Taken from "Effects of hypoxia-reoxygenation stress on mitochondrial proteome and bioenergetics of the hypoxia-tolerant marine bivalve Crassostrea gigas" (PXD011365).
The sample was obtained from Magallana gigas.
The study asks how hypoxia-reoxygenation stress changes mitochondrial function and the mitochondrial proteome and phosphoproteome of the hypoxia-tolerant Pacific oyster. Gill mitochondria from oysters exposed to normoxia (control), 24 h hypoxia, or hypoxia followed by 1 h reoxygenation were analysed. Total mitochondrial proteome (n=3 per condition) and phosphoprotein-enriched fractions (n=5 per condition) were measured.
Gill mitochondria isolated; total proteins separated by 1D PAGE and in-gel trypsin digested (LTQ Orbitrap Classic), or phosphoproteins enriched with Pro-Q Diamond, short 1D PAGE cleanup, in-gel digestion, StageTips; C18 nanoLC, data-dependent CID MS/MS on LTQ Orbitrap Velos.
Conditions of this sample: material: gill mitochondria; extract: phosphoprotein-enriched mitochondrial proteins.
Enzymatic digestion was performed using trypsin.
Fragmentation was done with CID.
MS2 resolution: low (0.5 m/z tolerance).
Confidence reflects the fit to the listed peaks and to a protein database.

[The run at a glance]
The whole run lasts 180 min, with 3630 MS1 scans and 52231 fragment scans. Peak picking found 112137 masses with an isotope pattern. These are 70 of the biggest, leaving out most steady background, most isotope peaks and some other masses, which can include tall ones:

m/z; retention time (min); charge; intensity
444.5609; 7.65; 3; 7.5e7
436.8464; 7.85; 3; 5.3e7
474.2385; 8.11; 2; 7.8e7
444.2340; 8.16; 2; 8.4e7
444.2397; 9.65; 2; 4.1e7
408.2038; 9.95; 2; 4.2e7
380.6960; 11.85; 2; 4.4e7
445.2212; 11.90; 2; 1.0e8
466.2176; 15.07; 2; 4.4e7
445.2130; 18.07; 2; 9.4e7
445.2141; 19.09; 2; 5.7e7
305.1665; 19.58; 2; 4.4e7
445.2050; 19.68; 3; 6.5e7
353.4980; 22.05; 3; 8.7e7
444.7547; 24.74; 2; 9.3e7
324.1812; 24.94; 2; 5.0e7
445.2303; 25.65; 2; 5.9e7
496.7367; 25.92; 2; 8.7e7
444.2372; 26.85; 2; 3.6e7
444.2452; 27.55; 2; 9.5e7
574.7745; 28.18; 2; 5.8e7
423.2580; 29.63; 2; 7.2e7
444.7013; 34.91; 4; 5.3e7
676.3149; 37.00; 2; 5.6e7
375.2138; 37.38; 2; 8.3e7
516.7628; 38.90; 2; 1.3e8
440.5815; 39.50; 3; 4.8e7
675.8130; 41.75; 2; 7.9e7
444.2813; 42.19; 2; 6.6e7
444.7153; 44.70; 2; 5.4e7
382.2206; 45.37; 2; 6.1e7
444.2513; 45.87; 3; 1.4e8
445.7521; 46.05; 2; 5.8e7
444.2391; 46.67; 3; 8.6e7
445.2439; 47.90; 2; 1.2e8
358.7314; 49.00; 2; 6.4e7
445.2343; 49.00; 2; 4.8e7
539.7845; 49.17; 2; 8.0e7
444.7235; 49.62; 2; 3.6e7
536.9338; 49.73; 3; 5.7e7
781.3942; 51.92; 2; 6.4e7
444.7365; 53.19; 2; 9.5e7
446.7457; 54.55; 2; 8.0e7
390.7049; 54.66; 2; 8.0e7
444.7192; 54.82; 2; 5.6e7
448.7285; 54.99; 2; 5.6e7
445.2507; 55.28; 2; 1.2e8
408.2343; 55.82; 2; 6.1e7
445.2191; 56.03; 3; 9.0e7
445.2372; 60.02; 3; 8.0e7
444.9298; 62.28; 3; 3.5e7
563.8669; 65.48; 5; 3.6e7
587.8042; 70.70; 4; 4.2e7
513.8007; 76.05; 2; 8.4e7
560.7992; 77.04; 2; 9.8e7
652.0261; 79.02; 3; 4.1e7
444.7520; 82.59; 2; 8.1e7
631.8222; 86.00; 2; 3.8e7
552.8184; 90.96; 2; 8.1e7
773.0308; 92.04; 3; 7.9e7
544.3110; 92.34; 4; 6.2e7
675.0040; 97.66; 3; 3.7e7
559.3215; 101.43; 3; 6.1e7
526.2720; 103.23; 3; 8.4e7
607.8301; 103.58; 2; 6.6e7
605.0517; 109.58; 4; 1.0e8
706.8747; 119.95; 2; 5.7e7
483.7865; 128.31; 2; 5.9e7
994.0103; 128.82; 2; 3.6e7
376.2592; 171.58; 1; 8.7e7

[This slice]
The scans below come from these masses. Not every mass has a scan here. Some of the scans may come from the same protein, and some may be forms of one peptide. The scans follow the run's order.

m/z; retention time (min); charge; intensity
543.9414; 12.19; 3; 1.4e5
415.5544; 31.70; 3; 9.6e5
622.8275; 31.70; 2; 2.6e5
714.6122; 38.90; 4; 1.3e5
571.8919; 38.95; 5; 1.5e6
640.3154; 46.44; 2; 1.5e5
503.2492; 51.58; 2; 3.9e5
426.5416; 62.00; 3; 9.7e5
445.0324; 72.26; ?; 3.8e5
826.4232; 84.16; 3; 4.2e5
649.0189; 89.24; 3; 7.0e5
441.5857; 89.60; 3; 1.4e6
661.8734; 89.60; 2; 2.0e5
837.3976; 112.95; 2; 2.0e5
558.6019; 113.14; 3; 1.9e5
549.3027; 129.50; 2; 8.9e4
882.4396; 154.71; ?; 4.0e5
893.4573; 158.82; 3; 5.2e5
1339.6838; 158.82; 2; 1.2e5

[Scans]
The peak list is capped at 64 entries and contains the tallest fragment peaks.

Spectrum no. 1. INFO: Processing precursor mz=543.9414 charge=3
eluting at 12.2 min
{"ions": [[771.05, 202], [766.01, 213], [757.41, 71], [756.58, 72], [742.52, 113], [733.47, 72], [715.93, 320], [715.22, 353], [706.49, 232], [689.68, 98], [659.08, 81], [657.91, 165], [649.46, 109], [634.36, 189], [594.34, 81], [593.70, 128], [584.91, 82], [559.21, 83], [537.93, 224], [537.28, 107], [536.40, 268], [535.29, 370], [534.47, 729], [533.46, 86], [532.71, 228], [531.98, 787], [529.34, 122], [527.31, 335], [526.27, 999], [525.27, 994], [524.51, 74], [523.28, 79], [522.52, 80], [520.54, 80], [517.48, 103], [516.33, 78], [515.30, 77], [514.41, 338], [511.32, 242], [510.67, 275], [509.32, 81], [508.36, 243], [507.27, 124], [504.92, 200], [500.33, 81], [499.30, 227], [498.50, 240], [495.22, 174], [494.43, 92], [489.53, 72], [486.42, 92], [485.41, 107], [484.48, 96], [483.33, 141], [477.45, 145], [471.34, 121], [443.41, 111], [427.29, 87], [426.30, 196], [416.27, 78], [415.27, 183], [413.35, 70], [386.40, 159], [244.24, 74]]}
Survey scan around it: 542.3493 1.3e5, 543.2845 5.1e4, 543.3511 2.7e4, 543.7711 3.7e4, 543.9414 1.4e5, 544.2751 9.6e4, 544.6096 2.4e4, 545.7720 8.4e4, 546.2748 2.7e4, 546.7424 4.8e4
Explained peaks:
634.36	y(6)+
386.40	y(7)++ +H
593.70	y(11)++
657.91	y(12)++ +K
715.22	y(13)++ +D
766.01	y(14)++ +T
559.21	b(5)+
742.52	b(14)++
516.33	y(5)-NH3+
733.47	b(14)-H2O++
Interpretation: VTDKDGNEHTVTVSK, 0.99
From: 3-ketoacyl-CoA thiolase B, peroxisomal (A0A8W8MCJ4, Magallana gigas)

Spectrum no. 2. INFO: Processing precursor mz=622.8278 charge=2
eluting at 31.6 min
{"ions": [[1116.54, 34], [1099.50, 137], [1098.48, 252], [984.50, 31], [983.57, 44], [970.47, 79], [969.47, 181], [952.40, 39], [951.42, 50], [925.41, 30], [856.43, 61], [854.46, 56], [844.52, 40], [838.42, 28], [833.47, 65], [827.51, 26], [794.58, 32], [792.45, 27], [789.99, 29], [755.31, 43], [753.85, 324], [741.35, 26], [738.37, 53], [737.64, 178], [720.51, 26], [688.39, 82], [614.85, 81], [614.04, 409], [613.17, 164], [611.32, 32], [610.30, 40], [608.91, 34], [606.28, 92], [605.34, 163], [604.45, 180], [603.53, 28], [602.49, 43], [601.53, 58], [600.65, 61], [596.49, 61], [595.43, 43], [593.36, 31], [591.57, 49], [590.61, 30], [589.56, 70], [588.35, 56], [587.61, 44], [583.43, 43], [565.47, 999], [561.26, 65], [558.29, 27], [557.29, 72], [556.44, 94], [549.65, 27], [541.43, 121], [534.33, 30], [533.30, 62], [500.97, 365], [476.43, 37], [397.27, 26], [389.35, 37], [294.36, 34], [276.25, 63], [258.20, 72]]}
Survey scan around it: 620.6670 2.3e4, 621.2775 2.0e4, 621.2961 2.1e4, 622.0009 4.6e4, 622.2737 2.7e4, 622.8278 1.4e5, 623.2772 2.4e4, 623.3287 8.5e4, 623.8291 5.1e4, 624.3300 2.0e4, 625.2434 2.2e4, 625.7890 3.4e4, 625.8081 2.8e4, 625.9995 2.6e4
Explained peaks:
276.25	y(2)+ +EK
389.35	y(3)+ +L
688.39	y(6)+ +PTT
844.52	y(7)+ +R
500.97	y(9)++ +GV
565.47	y(10)++ +E
557.29	b(5)+
755.31	b(7)+ +PT
856.43	b(8)+ +T
969.47	b(9)+ +L
1098.48	b(10)+ +E
258.20	y(2)-H2O+
827.51	y(7)-NH3+
983.57	y(9)-NH3+
556.44	y(10)-H2O++
738.37	b(7)-NH3+
838.42	b(8)-H2O+
951.42	b(9)-H2O+
614.04	precursor-H2O++
558.29	b(5)+ M+1
970.47	b(9)+ M+1
984.50	y(9)-NH3+ M+1
1099.50	b(10)+ M+1
Interpretation: DEGVRPTTLEK, 0.99
From: 3-ketoacyl-CoA thiolase B, peroxisomal (A0A8W8MCJ4, Magallana gigas)

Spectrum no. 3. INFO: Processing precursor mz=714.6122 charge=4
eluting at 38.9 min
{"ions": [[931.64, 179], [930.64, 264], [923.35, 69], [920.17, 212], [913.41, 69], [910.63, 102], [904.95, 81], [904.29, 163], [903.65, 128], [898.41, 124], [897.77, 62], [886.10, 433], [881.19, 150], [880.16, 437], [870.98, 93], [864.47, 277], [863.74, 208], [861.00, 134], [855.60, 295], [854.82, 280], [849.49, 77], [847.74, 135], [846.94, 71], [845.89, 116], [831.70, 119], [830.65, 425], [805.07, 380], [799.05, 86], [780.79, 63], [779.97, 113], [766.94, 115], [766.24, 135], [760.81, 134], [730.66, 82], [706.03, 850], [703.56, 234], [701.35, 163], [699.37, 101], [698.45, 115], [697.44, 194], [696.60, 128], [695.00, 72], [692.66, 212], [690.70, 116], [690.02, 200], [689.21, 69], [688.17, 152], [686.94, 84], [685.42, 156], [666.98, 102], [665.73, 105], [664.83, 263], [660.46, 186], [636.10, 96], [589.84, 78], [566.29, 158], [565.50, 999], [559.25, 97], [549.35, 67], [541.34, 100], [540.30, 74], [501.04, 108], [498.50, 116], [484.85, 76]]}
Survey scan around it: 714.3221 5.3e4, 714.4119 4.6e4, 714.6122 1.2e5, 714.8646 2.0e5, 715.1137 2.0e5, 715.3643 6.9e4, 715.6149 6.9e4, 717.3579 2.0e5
Explained peaks:
565.50	y(10)++
730.66	y(13)++ +SKD
779.97	y(14)++ +V
830.65	y(15)++ +T
880.16	y(16)++ +V
930.64	y(17)++ +T
805.07	y(22)+++
886.10	y(24)+++ +DK
559.25	b(5)+
549.35	b(10)++
Interpretation: VTDKDGNEHTVTVSKDEGVRPTTLEK, 0.99
From: 3-ketoacyl-CoA thiolase B, peroxisomal (A0A8W8MCJ4, Magallana gigas)

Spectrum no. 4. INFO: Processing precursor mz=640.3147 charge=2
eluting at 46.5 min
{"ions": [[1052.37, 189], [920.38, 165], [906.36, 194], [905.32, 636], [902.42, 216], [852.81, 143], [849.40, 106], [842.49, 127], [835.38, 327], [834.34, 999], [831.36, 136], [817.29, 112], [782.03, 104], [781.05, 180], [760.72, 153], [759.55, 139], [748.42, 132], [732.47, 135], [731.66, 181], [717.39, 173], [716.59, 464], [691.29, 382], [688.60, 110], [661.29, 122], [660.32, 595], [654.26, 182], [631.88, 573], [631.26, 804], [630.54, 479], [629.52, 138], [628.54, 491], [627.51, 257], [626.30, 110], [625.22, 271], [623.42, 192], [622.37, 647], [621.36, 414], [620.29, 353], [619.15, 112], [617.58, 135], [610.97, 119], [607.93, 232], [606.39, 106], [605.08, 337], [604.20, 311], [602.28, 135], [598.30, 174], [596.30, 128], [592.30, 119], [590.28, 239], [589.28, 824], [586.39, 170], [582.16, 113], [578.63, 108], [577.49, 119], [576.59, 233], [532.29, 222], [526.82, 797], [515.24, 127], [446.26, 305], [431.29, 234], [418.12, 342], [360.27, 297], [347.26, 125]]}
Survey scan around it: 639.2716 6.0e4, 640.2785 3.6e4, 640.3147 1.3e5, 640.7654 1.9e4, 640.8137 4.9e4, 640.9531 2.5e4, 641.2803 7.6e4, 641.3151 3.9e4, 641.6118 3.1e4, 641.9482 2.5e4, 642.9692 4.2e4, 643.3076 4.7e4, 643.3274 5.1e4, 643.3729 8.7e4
Explained peaks:
360.27	y(3)+ +GQR
431.29	y(4)+ +A
532.29	y(5)+ +T
589.28	y(6)+ +G
660.32	y(7)+ +A
834.34	y(8)+ +C[+71.0371]
905.32	y(9)+ +A
1052.37	y(10)+ +F
526.82	y(10)++
605.08	y(12)++ +GV
446.26	b(5)+
620.29	b(6)+ +C[+71.0371]
691.29	b(7)+ +A
748.42	b(8)+ +G
849.40	b(9)+ +T
920.38	b(10)+ +A
515.24	y(5)-NH3+
602.28	b(6)-H2O+
831.36	b(9)-H2O+
902.42	b(10)-H2O+
347.26	a(4)+
592.30	a(6)+
631.26	precursor-H2O++
590.28	y(6)+ M+1
661.29	y(7)+ M+1
835.38	y(8)+ M+1
906.36	y(9)+ M+1
Interpretation: AGVFAC[+71.0371]AGTAGQR, 0.90
From: aldehyde dehydrogenase (NAD(+)) (A0A8W8HYG4, Magallana gigas)

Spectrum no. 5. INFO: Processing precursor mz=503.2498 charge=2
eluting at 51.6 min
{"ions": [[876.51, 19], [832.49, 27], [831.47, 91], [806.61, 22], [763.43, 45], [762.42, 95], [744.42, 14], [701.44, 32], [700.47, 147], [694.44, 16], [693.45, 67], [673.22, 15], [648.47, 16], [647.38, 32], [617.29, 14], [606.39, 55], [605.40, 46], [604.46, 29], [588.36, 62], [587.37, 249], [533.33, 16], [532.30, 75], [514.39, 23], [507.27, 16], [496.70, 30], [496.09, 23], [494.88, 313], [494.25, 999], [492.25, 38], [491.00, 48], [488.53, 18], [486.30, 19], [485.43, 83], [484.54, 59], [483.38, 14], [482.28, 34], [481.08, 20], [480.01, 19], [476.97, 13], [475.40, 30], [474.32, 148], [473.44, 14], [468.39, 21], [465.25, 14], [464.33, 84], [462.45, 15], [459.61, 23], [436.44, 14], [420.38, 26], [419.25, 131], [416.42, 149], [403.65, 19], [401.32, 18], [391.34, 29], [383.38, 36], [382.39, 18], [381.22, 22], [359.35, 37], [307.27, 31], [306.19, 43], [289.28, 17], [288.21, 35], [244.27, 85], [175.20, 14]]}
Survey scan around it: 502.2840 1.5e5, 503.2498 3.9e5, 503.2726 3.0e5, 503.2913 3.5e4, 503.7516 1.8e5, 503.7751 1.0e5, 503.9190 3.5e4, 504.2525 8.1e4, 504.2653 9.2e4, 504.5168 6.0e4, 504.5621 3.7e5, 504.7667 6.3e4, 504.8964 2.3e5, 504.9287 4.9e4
Explained peaks:
244.27	y(2)+ +PK
359.35	y(3)+ +D
474.32	y(4)+ +D
587.37	y(5)+ +I
700.47	y(6)+ +L
831.47	y(7)+ +M
416.42	y(7)++
306.19	b(3)+ +SSM
419.25	b(4)+ +L
532.30	b(5)+ +I
647.38	b(6)+ +D
762.42	b(7)+ +D
288.21	b(3)-H2O+
514.39	b(5)-H2O+
494.25	precursor-H2O++
420.38	b(4)+ M+1
475.40	y(4)+ M+1
533.33	b(5)+ M+1
588.36	y(5)+ M+1
648.47	b(6)+ M+1
701.44	y(6)+ M+1
763.43	b(7)+ M+1
832.49	y(7)+ M+1
Interpretation: SSMLIDDPK, 0.99
From: aldehyde dehydrogenase (NAD(+)) (A0A8W8HYG4, Magallana gigas)

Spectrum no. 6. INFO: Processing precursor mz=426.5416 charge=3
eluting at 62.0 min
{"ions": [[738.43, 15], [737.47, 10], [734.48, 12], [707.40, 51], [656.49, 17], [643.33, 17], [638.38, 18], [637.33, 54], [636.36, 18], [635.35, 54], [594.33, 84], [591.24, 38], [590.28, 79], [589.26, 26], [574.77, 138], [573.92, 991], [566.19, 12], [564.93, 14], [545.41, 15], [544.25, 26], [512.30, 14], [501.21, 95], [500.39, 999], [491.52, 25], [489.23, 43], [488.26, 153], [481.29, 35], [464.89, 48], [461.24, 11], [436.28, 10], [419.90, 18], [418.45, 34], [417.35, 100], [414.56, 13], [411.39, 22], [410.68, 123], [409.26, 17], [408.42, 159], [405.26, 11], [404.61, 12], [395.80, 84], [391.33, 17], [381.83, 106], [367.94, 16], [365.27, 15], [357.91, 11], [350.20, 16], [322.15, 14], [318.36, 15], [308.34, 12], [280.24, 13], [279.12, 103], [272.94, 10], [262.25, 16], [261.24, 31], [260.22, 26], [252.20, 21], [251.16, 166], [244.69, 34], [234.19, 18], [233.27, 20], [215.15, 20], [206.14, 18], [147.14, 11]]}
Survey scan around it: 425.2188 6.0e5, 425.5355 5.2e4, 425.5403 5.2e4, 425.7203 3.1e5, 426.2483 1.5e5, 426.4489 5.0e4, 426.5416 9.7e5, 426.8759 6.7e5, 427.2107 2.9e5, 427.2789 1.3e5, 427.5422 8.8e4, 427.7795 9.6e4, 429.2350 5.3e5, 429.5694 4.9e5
Explained peaks:
488.26	y(4)+
244.69	y(4)++
635.35	y(5)+ +F
464.89	y(8)++ +GHV
500.39	y(9)++ +A
573.92	y(10)++ +F
279.12	b(2)+ +MF
544.25	b(5)+ +AGH
395.80	b(7)++ +VF
261.24	b(2)-H2O+
251.16	a(2)+
489.23	y(4)+ M+1
636.36	y(5)+ M+1
Interpretation: MFAGHVFPSER, 0.99
From: aldehyde dehydrogenase (NAD(+)) (A0A8W8HYG4, Magallana gigas)

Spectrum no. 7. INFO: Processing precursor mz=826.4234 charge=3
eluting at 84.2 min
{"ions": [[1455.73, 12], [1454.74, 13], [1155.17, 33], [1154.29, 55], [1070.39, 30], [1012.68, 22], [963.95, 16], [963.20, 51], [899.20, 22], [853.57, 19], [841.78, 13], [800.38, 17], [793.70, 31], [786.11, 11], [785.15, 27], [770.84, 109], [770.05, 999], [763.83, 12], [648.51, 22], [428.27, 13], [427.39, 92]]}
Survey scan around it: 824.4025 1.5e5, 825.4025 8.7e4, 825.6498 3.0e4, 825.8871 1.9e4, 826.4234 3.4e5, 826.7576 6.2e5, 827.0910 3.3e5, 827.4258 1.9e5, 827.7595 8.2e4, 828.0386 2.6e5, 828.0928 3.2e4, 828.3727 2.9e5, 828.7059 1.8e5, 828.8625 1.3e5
Explained peaks:
853.57	y(8)+
427.39	y(8)++
648.51	y(13)++
785.15	y(15)++ +C[+71.0371]V
899.20	y(17)++ +DI
963.20	y(18)++ +Q
1012.68	y(19)++ +V
1070.39	y(20)++ +D
1154.29	y(22)++ +PA
770.05	y(22)+++
793.70	y(23)+++ +A
Interpretation: VAPADVQDIC[+71.0371]VGNVGDPRPAVSAR, 0.40
From: 3-ketoacyl-CoA thiolase B, peroxisomal (A0A8W8MCJ4, Magallana gigas), if the peptide is right

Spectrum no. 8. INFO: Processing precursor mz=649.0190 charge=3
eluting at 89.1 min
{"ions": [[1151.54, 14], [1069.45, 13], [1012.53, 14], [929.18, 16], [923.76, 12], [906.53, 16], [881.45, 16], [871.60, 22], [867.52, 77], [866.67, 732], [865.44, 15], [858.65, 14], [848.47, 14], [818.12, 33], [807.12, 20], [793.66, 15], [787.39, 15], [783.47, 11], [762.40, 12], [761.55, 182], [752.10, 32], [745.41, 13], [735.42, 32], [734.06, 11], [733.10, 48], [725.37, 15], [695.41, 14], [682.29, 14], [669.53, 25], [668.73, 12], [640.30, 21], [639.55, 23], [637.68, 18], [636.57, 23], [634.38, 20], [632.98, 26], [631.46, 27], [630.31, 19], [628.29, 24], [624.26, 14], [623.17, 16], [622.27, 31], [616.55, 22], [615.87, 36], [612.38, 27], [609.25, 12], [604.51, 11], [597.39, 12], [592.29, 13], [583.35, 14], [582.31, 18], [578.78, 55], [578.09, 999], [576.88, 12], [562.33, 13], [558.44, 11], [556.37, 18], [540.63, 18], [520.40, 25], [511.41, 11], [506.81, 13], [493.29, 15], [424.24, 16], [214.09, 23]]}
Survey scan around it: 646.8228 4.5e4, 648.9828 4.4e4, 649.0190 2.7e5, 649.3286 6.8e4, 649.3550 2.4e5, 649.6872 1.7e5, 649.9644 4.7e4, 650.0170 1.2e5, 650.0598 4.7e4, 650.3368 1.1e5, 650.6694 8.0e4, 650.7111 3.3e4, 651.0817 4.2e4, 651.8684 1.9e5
Explained peaks:
612.38	y(12)++
733.10	y(15)++ +GAI
761.55	y(16)++ +G
818.12	y(17)++ +L
866.67	y(18)++ +P
214.09	b(2)+ +VN
578.09	y(5)+ or y(18)+++
Interpretation: VNPLGGAIALGHPLGC[+57.0215]TGAR[+14.0157], 0.70
From: 3-ketoacyl-CoA thiolase B, peroxisomal (A0A8W8MCJ4, Magallana gigas), if the peptide is right

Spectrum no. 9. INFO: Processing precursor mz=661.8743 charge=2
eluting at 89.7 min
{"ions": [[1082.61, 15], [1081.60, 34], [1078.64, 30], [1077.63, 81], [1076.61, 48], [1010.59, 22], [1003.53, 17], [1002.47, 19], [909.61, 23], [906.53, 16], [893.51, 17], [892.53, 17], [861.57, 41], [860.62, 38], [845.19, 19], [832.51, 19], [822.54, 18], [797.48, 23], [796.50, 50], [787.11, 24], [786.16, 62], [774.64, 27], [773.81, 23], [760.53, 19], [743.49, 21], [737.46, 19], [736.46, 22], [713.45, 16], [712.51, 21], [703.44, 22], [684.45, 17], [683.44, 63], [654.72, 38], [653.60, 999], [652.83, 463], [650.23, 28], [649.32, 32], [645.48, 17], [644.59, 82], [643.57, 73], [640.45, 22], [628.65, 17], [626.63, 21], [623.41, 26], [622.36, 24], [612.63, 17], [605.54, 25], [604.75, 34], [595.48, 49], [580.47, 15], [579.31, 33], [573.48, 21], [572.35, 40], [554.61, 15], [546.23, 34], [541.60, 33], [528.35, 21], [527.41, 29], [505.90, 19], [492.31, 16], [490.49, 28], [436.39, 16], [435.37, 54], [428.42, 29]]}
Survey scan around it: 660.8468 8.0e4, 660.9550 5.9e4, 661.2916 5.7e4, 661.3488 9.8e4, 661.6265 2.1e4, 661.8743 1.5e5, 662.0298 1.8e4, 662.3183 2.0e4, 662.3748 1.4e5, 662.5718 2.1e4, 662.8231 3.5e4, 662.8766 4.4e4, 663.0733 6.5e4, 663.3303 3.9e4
Explained peaks:
683.44	y(5)+
796.50	y(6)+ +L
909.61	y(7)+ +L
1010.59	y(8)+ +T
1081.60	y(9)+ +A
527.41	b(5)+
640.45	b(6)+ +L
622.36	b(6)-H2O+
623.41	b(6)-NH3+
652.83	precursor-H2O++
684.45	y(5)+ M+1
797.48	y(6)+ M+1
1082.61	y(9)+ M+1
Interpretation: QIATLLHELER, 0.99
From: 3-ketoacyl-CoA thiolase B, peroxisomal (A0A8W8MCJ4, Magallana gigas)

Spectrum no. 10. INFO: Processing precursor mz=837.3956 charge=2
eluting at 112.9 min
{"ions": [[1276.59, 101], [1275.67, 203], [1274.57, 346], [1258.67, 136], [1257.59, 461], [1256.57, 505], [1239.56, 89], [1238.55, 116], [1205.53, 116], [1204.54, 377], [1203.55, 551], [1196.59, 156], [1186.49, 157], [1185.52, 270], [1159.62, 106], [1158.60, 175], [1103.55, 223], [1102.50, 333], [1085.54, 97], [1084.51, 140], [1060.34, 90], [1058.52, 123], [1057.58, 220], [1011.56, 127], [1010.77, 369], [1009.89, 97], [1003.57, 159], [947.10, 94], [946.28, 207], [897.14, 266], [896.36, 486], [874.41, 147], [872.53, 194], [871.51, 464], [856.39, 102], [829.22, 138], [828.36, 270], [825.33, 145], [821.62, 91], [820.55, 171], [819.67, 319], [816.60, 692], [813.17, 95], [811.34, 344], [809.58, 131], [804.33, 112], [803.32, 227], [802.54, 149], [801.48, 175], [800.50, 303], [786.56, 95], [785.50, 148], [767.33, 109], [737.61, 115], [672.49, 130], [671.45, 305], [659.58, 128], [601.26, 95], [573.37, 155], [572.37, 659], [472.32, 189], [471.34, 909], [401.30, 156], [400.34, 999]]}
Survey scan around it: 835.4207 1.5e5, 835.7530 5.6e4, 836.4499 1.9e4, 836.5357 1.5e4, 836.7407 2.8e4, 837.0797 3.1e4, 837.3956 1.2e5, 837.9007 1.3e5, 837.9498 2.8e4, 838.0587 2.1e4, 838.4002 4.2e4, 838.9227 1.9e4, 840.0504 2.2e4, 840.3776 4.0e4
Explained peaks:
400.34	y(3)+ +PQR
471.34	y(4)+ +A
572.37	y(5)+ +T
671.45	y(6)+ +V
800.50	y(7)+ +E
871.51	y(8)+ +A
1057.58	y(9)+ +W
1158.60	y(10)+ +T
737.61	y(12)++ +WE
803.32	b(6)+
874.41	b(7)+ +A
1003.57	b(8)+ +E
1102.50	b(9)+ +V
1203.55	b(10)+ +T
1274.57	b(11)+ +A
856.39	b(7)-H2O+
1084.51	b(9)-H2O+
1185.52	b(10)-H2O+
1256.57	b(11)-H2O+
828.36	precursor-H2O++
401.30	y(3)+ M+1
472.32	y(4)+ M+1
573.37	y(5)+ M+1
672.49	y(6)+ M+1
801.48	y(7)+ M+1
804.33	b(6)+ M+1
872.53	y(8)+ M+1
1058.52	y(9)+ M+1
1085.54	b(9)-H2O+ M+1
1103.55	b(9)+ M+1
1159.62	y(10)+ M+1
1186.49	b(10)-H2O+ M+1
1204.54	b(10)+ M+1
1257.59	b(11)-H2O+ M+1
1275.67	b(11)+ M+1
Interpretation: EAWETWAEVTAPQR, 0.99
From: aldehyde dehydrogenase (NAD(+)) (A0A8W8HYG4, Magallana gigas)

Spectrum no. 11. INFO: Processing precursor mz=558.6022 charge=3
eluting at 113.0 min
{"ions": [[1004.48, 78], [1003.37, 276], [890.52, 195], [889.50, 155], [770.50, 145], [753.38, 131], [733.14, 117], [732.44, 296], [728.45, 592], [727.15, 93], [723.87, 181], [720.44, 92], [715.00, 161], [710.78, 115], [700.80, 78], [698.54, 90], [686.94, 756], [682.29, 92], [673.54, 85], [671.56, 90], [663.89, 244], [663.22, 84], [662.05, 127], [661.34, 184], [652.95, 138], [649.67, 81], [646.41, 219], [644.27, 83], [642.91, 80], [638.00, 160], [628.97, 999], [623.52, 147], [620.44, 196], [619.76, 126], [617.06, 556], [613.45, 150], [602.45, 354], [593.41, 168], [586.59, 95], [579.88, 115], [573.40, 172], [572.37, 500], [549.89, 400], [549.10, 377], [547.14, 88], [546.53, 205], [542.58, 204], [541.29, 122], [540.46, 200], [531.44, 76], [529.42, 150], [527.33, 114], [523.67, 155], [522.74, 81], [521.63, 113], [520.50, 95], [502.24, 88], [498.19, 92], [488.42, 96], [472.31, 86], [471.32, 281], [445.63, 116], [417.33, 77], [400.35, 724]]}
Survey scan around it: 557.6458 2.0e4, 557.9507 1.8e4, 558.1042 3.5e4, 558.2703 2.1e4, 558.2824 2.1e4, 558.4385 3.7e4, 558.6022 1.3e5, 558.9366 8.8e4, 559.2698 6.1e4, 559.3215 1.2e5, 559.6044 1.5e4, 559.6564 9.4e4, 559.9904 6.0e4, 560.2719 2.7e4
Same neutral mass as scan 10, at another charge and at about the same time. Recurring here: that scan's b(8)+, y(3)+, y(4)+, y(5)+ and y(6)+.
Explained peaks:
400.35	y(3)+ +PQR
471.32	y(4)+ +A
572.37	y(5)+ +T
671.56	y(6)+ +V
529.42	y(9)++ +WAE
579.88	y(10)++ +T
644.27	y(11)++ +E
617.06	b(5)+
1003.37	b(8)+ +WAE
502.24	b(8)++
602.45	b(10)++ +VT
638.00	b(11)++ +A
498.19	b(4)-H2O+
628.97	b(11)-H2O++
472.31	y(4)+ M+1
573.40	y(5)+ M+1
1004.48	b(8)+ M+1
Interpretation: EAWETWAEVTAPQR, 0.99
From: aldehyde dehydrogenase (NAD(+)) (A0A8W8HYG4, Magallana gigas)

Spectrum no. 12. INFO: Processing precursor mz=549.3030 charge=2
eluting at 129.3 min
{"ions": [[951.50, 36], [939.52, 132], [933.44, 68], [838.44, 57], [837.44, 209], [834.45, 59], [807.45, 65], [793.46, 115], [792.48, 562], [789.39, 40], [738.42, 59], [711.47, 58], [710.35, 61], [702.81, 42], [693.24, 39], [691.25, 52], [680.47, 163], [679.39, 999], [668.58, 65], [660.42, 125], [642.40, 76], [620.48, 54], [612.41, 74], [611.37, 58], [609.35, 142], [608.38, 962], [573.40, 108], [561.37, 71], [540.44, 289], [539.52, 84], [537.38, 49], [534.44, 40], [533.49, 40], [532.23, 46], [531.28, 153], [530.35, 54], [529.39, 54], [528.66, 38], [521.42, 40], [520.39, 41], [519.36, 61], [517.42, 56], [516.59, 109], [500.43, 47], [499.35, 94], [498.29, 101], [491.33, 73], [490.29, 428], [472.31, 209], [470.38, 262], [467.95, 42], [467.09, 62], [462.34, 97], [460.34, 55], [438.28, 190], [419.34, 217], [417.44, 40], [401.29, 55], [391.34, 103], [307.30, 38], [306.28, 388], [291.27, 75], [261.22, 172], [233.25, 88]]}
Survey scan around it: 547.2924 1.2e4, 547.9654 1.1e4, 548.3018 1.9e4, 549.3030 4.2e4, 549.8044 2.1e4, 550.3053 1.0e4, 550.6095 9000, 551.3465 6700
Explained peaks:
291.27	y(3)+ +GSK
438.28	y(4)+ +F
608.38	y(6)+ +GL
679.39	y(7)+ +A
792.48	y(8)+ +L
939.52	y(9)+ +F
470.38	y(9)++
306.28	b(3)+ +TGF
419.34	b(4)+ +L
490.29	b(5)+ +A
660.42	b(7)+ +GL
807.45	b(8)+ +F
951.50	b(10)+ +GS
401.29	b(4)-H2O+
472.31	b(5)-H2O+
529.39	b(6)-H2O+
642.40	b(7)-H2O+
789.39	b(8)-H2O+
933.44	b(10)-H2O+
391.34	a(4)+
462.34	a(5)+
519.36	a(6)+
540.44	precursor-H2O++
491.33	b(5)+ M+1
609.35	y(6)+ M+1
680.47	y(7)+ M+1
793.46	y(8)+ M+1
Interpretation: TGFLAGLFGSK, 0.99
From: VWFA domain-containing protein (A0A8W8J3A4, Magallana gigas)

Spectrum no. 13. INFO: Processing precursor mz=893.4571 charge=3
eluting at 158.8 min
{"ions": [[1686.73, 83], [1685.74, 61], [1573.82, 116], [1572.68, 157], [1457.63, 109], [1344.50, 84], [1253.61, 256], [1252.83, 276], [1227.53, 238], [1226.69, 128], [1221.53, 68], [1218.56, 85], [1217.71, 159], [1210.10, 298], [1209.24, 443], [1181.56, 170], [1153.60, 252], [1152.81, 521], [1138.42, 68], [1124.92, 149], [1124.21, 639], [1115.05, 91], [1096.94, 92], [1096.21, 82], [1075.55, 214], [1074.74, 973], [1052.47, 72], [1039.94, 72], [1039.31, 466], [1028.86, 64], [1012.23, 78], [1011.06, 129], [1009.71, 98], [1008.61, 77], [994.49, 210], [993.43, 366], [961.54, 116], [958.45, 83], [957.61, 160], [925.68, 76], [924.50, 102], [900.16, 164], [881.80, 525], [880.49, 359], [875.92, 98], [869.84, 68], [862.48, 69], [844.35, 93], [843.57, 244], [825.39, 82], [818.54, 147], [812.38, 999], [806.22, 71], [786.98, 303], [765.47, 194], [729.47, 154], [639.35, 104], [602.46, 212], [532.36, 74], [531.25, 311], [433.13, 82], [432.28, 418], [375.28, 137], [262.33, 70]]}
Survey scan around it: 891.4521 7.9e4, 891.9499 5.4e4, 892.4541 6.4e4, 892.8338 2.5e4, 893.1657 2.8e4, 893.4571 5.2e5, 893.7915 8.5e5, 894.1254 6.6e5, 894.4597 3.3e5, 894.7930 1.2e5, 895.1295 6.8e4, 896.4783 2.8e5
Explained peaks:
262.33	y(2)+ +SR
375.28	y(3)+ +L
432.28	y(4)+ +G
531.25	y(5)+ +V
602.46	y(6)+ +A
765.47	y(7)+ +Y
880.49	y(8)+ +D
993.43	y(9)+ +I
1221.53	y(11)+ +DI
1226.69	y(22)++
639.35	b(6)+
825.39	b(8)+ +GE
924.50	b(9)+ +V
1052.47	b(10)+ +Q
1181.56	b(11)+ +E
1457.63	b(13)+ +YI
729.47	b(13)++
1572.68	b(14)+ +D
786.98	b(14)++
1685.74	b(15)+ +I
843.57	b(15)++
900.16	b(16)++ +I
957.61	b(17)++ +D
1039.31	b(18)++ +Y
1074.74	b(19)++ +A
1124.21	b(20)++ +V
1152.81	b(21)++ +G
1209.24	b(22)++ +L
1252.83	b(23)++ +S
862.48	y(8)-H2O+
1217.71	y(22)-H2O++
1115.05	b(20)-H2O++
433.13	y(4)+ M+1
532.36	y(5)+ M+1
925.68	b(9)+ M+1
994.49	y(9)+ M+1
1573.82	b(14)+ M+1
Interpretation: ILPEGEGEVQEYIDIIDYAVGLSR, 0.99
From: aldehyde dehydrogenase (NAD(+)) (A0A8W8HYG4, Magallana gigas)

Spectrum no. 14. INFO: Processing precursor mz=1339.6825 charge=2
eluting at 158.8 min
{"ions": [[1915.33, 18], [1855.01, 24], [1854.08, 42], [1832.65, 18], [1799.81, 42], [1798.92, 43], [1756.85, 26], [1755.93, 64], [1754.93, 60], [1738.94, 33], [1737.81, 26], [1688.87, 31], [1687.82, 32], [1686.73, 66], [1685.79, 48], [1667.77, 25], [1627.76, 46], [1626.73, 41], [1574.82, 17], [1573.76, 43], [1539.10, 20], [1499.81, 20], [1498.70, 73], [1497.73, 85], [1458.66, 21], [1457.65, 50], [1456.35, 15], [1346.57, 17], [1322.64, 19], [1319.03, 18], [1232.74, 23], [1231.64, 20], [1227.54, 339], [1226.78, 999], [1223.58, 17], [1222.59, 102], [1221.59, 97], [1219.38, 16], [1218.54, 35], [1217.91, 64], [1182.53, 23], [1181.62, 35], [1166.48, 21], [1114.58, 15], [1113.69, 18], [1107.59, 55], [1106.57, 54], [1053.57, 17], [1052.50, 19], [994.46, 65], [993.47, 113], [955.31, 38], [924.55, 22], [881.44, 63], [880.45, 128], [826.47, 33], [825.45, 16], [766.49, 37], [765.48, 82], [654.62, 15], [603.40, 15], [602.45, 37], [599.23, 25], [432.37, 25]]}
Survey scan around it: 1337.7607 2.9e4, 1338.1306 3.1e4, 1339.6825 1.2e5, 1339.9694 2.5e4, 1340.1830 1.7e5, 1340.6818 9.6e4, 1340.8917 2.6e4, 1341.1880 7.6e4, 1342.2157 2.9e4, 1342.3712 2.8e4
Same neutral mass as scan 13, at another charge and at about the same time. Recurring here: scan 13's b(15)+, y(4)+, y(6)+, y(7)+, y(8)+, y(9)+, y(11)+ and y(22)++.
Explained peaks:
432.37	y(4)+
602.45	y(6)+ +AV
765.48	y(7)+ +Y
880.45	y(8)+ +D
993.47	y(9)+ +I
1106.57	y(10)+ +I
1221.59	y(11)+ +D
1497.73	y(13)+ +YI
1626.73	y(14)+ +E
1754.93	y(15)+ +Q
1226.78	y(22)++
924.55	b(9)+
1052.50	b(10)+ +Q
1181.62	b(11)+ +E
1457.65	b(13)+ +YI
1685.79	b(15)+ +DI
1798.92	b(16)+ +I
1737.81	y(15)-NH3+
1667.77	b(15)-H2O+
603.40	y(6)+ M+1
766.49	y(7)+ M+1
881.44	y(8)+ M+1
994.46	y(9)+ M+1
1182.53	b(11)+ M+1
1458.66	b(13)+ M+1
1498.70	y(13)+ M+1
1627.76	y(14)+ M+1
1738.94	y(15)-NH3+ M+1
1755.93	y(15)+ M+1
1799.81	b(16)+ M+1
Interpretation: ILPEGEGEVQEYIDIIDYAVGLSR, 0.99
From: aldehyde dehydrogenase (NAD(+)) (A0A8W8HYG4, Magallana gigas)

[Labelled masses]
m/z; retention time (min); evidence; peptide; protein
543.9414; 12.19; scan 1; VTDKDGNEHTVTVSK; 3-ketoacyl-CoA thiolase B, peroxisomal (A0A8W8MCJ4)
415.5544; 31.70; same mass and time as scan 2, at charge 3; DEGVRPTTLEK; 3-ketoacyl-CoA thiolase B, peroxisomal (A0A8W8MCJ4)
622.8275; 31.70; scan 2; DEGVRPTTLEK; 3-ketoacyl-CoA thiolase B, peroxisomal (A0A8W8MCJ4)
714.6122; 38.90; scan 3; VTDKDGNEHTVTVSKDEGVRPTTLEK; 3-ketoacyl-CoA thiolase B, peroxisomal (A0A8W8MCJ4)
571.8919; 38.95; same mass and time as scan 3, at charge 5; VTDKDGNEHTVTVSKDEGVRPTTLEK; 3-ketoacyl-CoA thiolase B, peroxisomal (A0A8W8MCJ4)
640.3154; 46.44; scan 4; AGVFAC[+71.0371]AGTAGQR; aldehyde dehydrogenase (NAD(+)) (A0A8W8HYG4)
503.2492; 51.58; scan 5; SSMLIDDPK; aldehyde dehydrogenase (NAD(+)) (A0A8W8HYG4)
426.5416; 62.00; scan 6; MFAGHVFPSER; aldehyde dehydrogenase (NAD(+)) (A0A8W8HYG4)
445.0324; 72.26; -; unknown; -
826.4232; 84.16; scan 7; VAPADVQDIC[+71.0371]VGNVGDPRPAVSAR (only a guess); 3-ketoacyl-CoA thiolase B, peroxisomal (A0A8W8MCJ4), if the peptide is right
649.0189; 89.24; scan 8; VNPLGGAIALGHPLGC[+57.0215]TGAR[+14.0157] (uncertain); 3-ketoacyl-CoA thiolase B, peroxisomal (A0A8W8MCJ4), if the peptide is right
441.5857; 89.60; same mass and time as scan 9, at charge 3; QIATLLHELER; 3-ketoacyl-CoA thiolase B, peroxisomal (A0A8W8MCJ4)
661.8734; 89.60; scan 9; QIATLLHELER; 3-ketoacyl-CoA thiolase B, peroxisomal (A0A8W8MCJ4)
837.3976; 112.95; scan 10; EAWETWAEVTAPQR; aldehyde dehydrogenase (NAD(+)) (A0A8W8HYG4)
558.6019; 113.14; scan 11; EAWETWAEVTAPQR; aldehyde dehydrogenase (NAD(+)) (A0A8W8HYG4)
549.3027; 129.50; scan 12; TGFLAGLFGSK; VWFA domain-containing protein (A0A8W8J3A4)
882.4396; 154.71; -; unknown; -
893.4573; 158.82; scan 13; ILPEGEGEVQEYIDIIDYAVGLSR; aldehyde dehydrogenase (NAD(+)) (A0A8W8HYG4)
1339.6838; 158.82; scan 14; ILPEGEGEVQEYIDIIDYAVGLSR; aldehyde dehydrogenase (NAD(+)) (A0A8W8HYG4)

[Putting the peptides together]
- Scans 1, 2, 3 and 9: 4 peptides of 3-ketoacyl-CoA thiolase B, peroxisomal (A0A8W8MCJ4, Magallana gigas). These scans cover residues 232-257 and 387-397 of its 426 residues. Scans 7 and 8 may belong here too.
- Scans 4, 5, 6, 10, 11, 13 and 14: 5 peptides of aldehyde dehydrogenase (NAD(+)) (A0A8W8HYG4, Magallana gigas). These scans cover residues 29-37, 96-109, 138-172 and 316-328 of its 538 residues.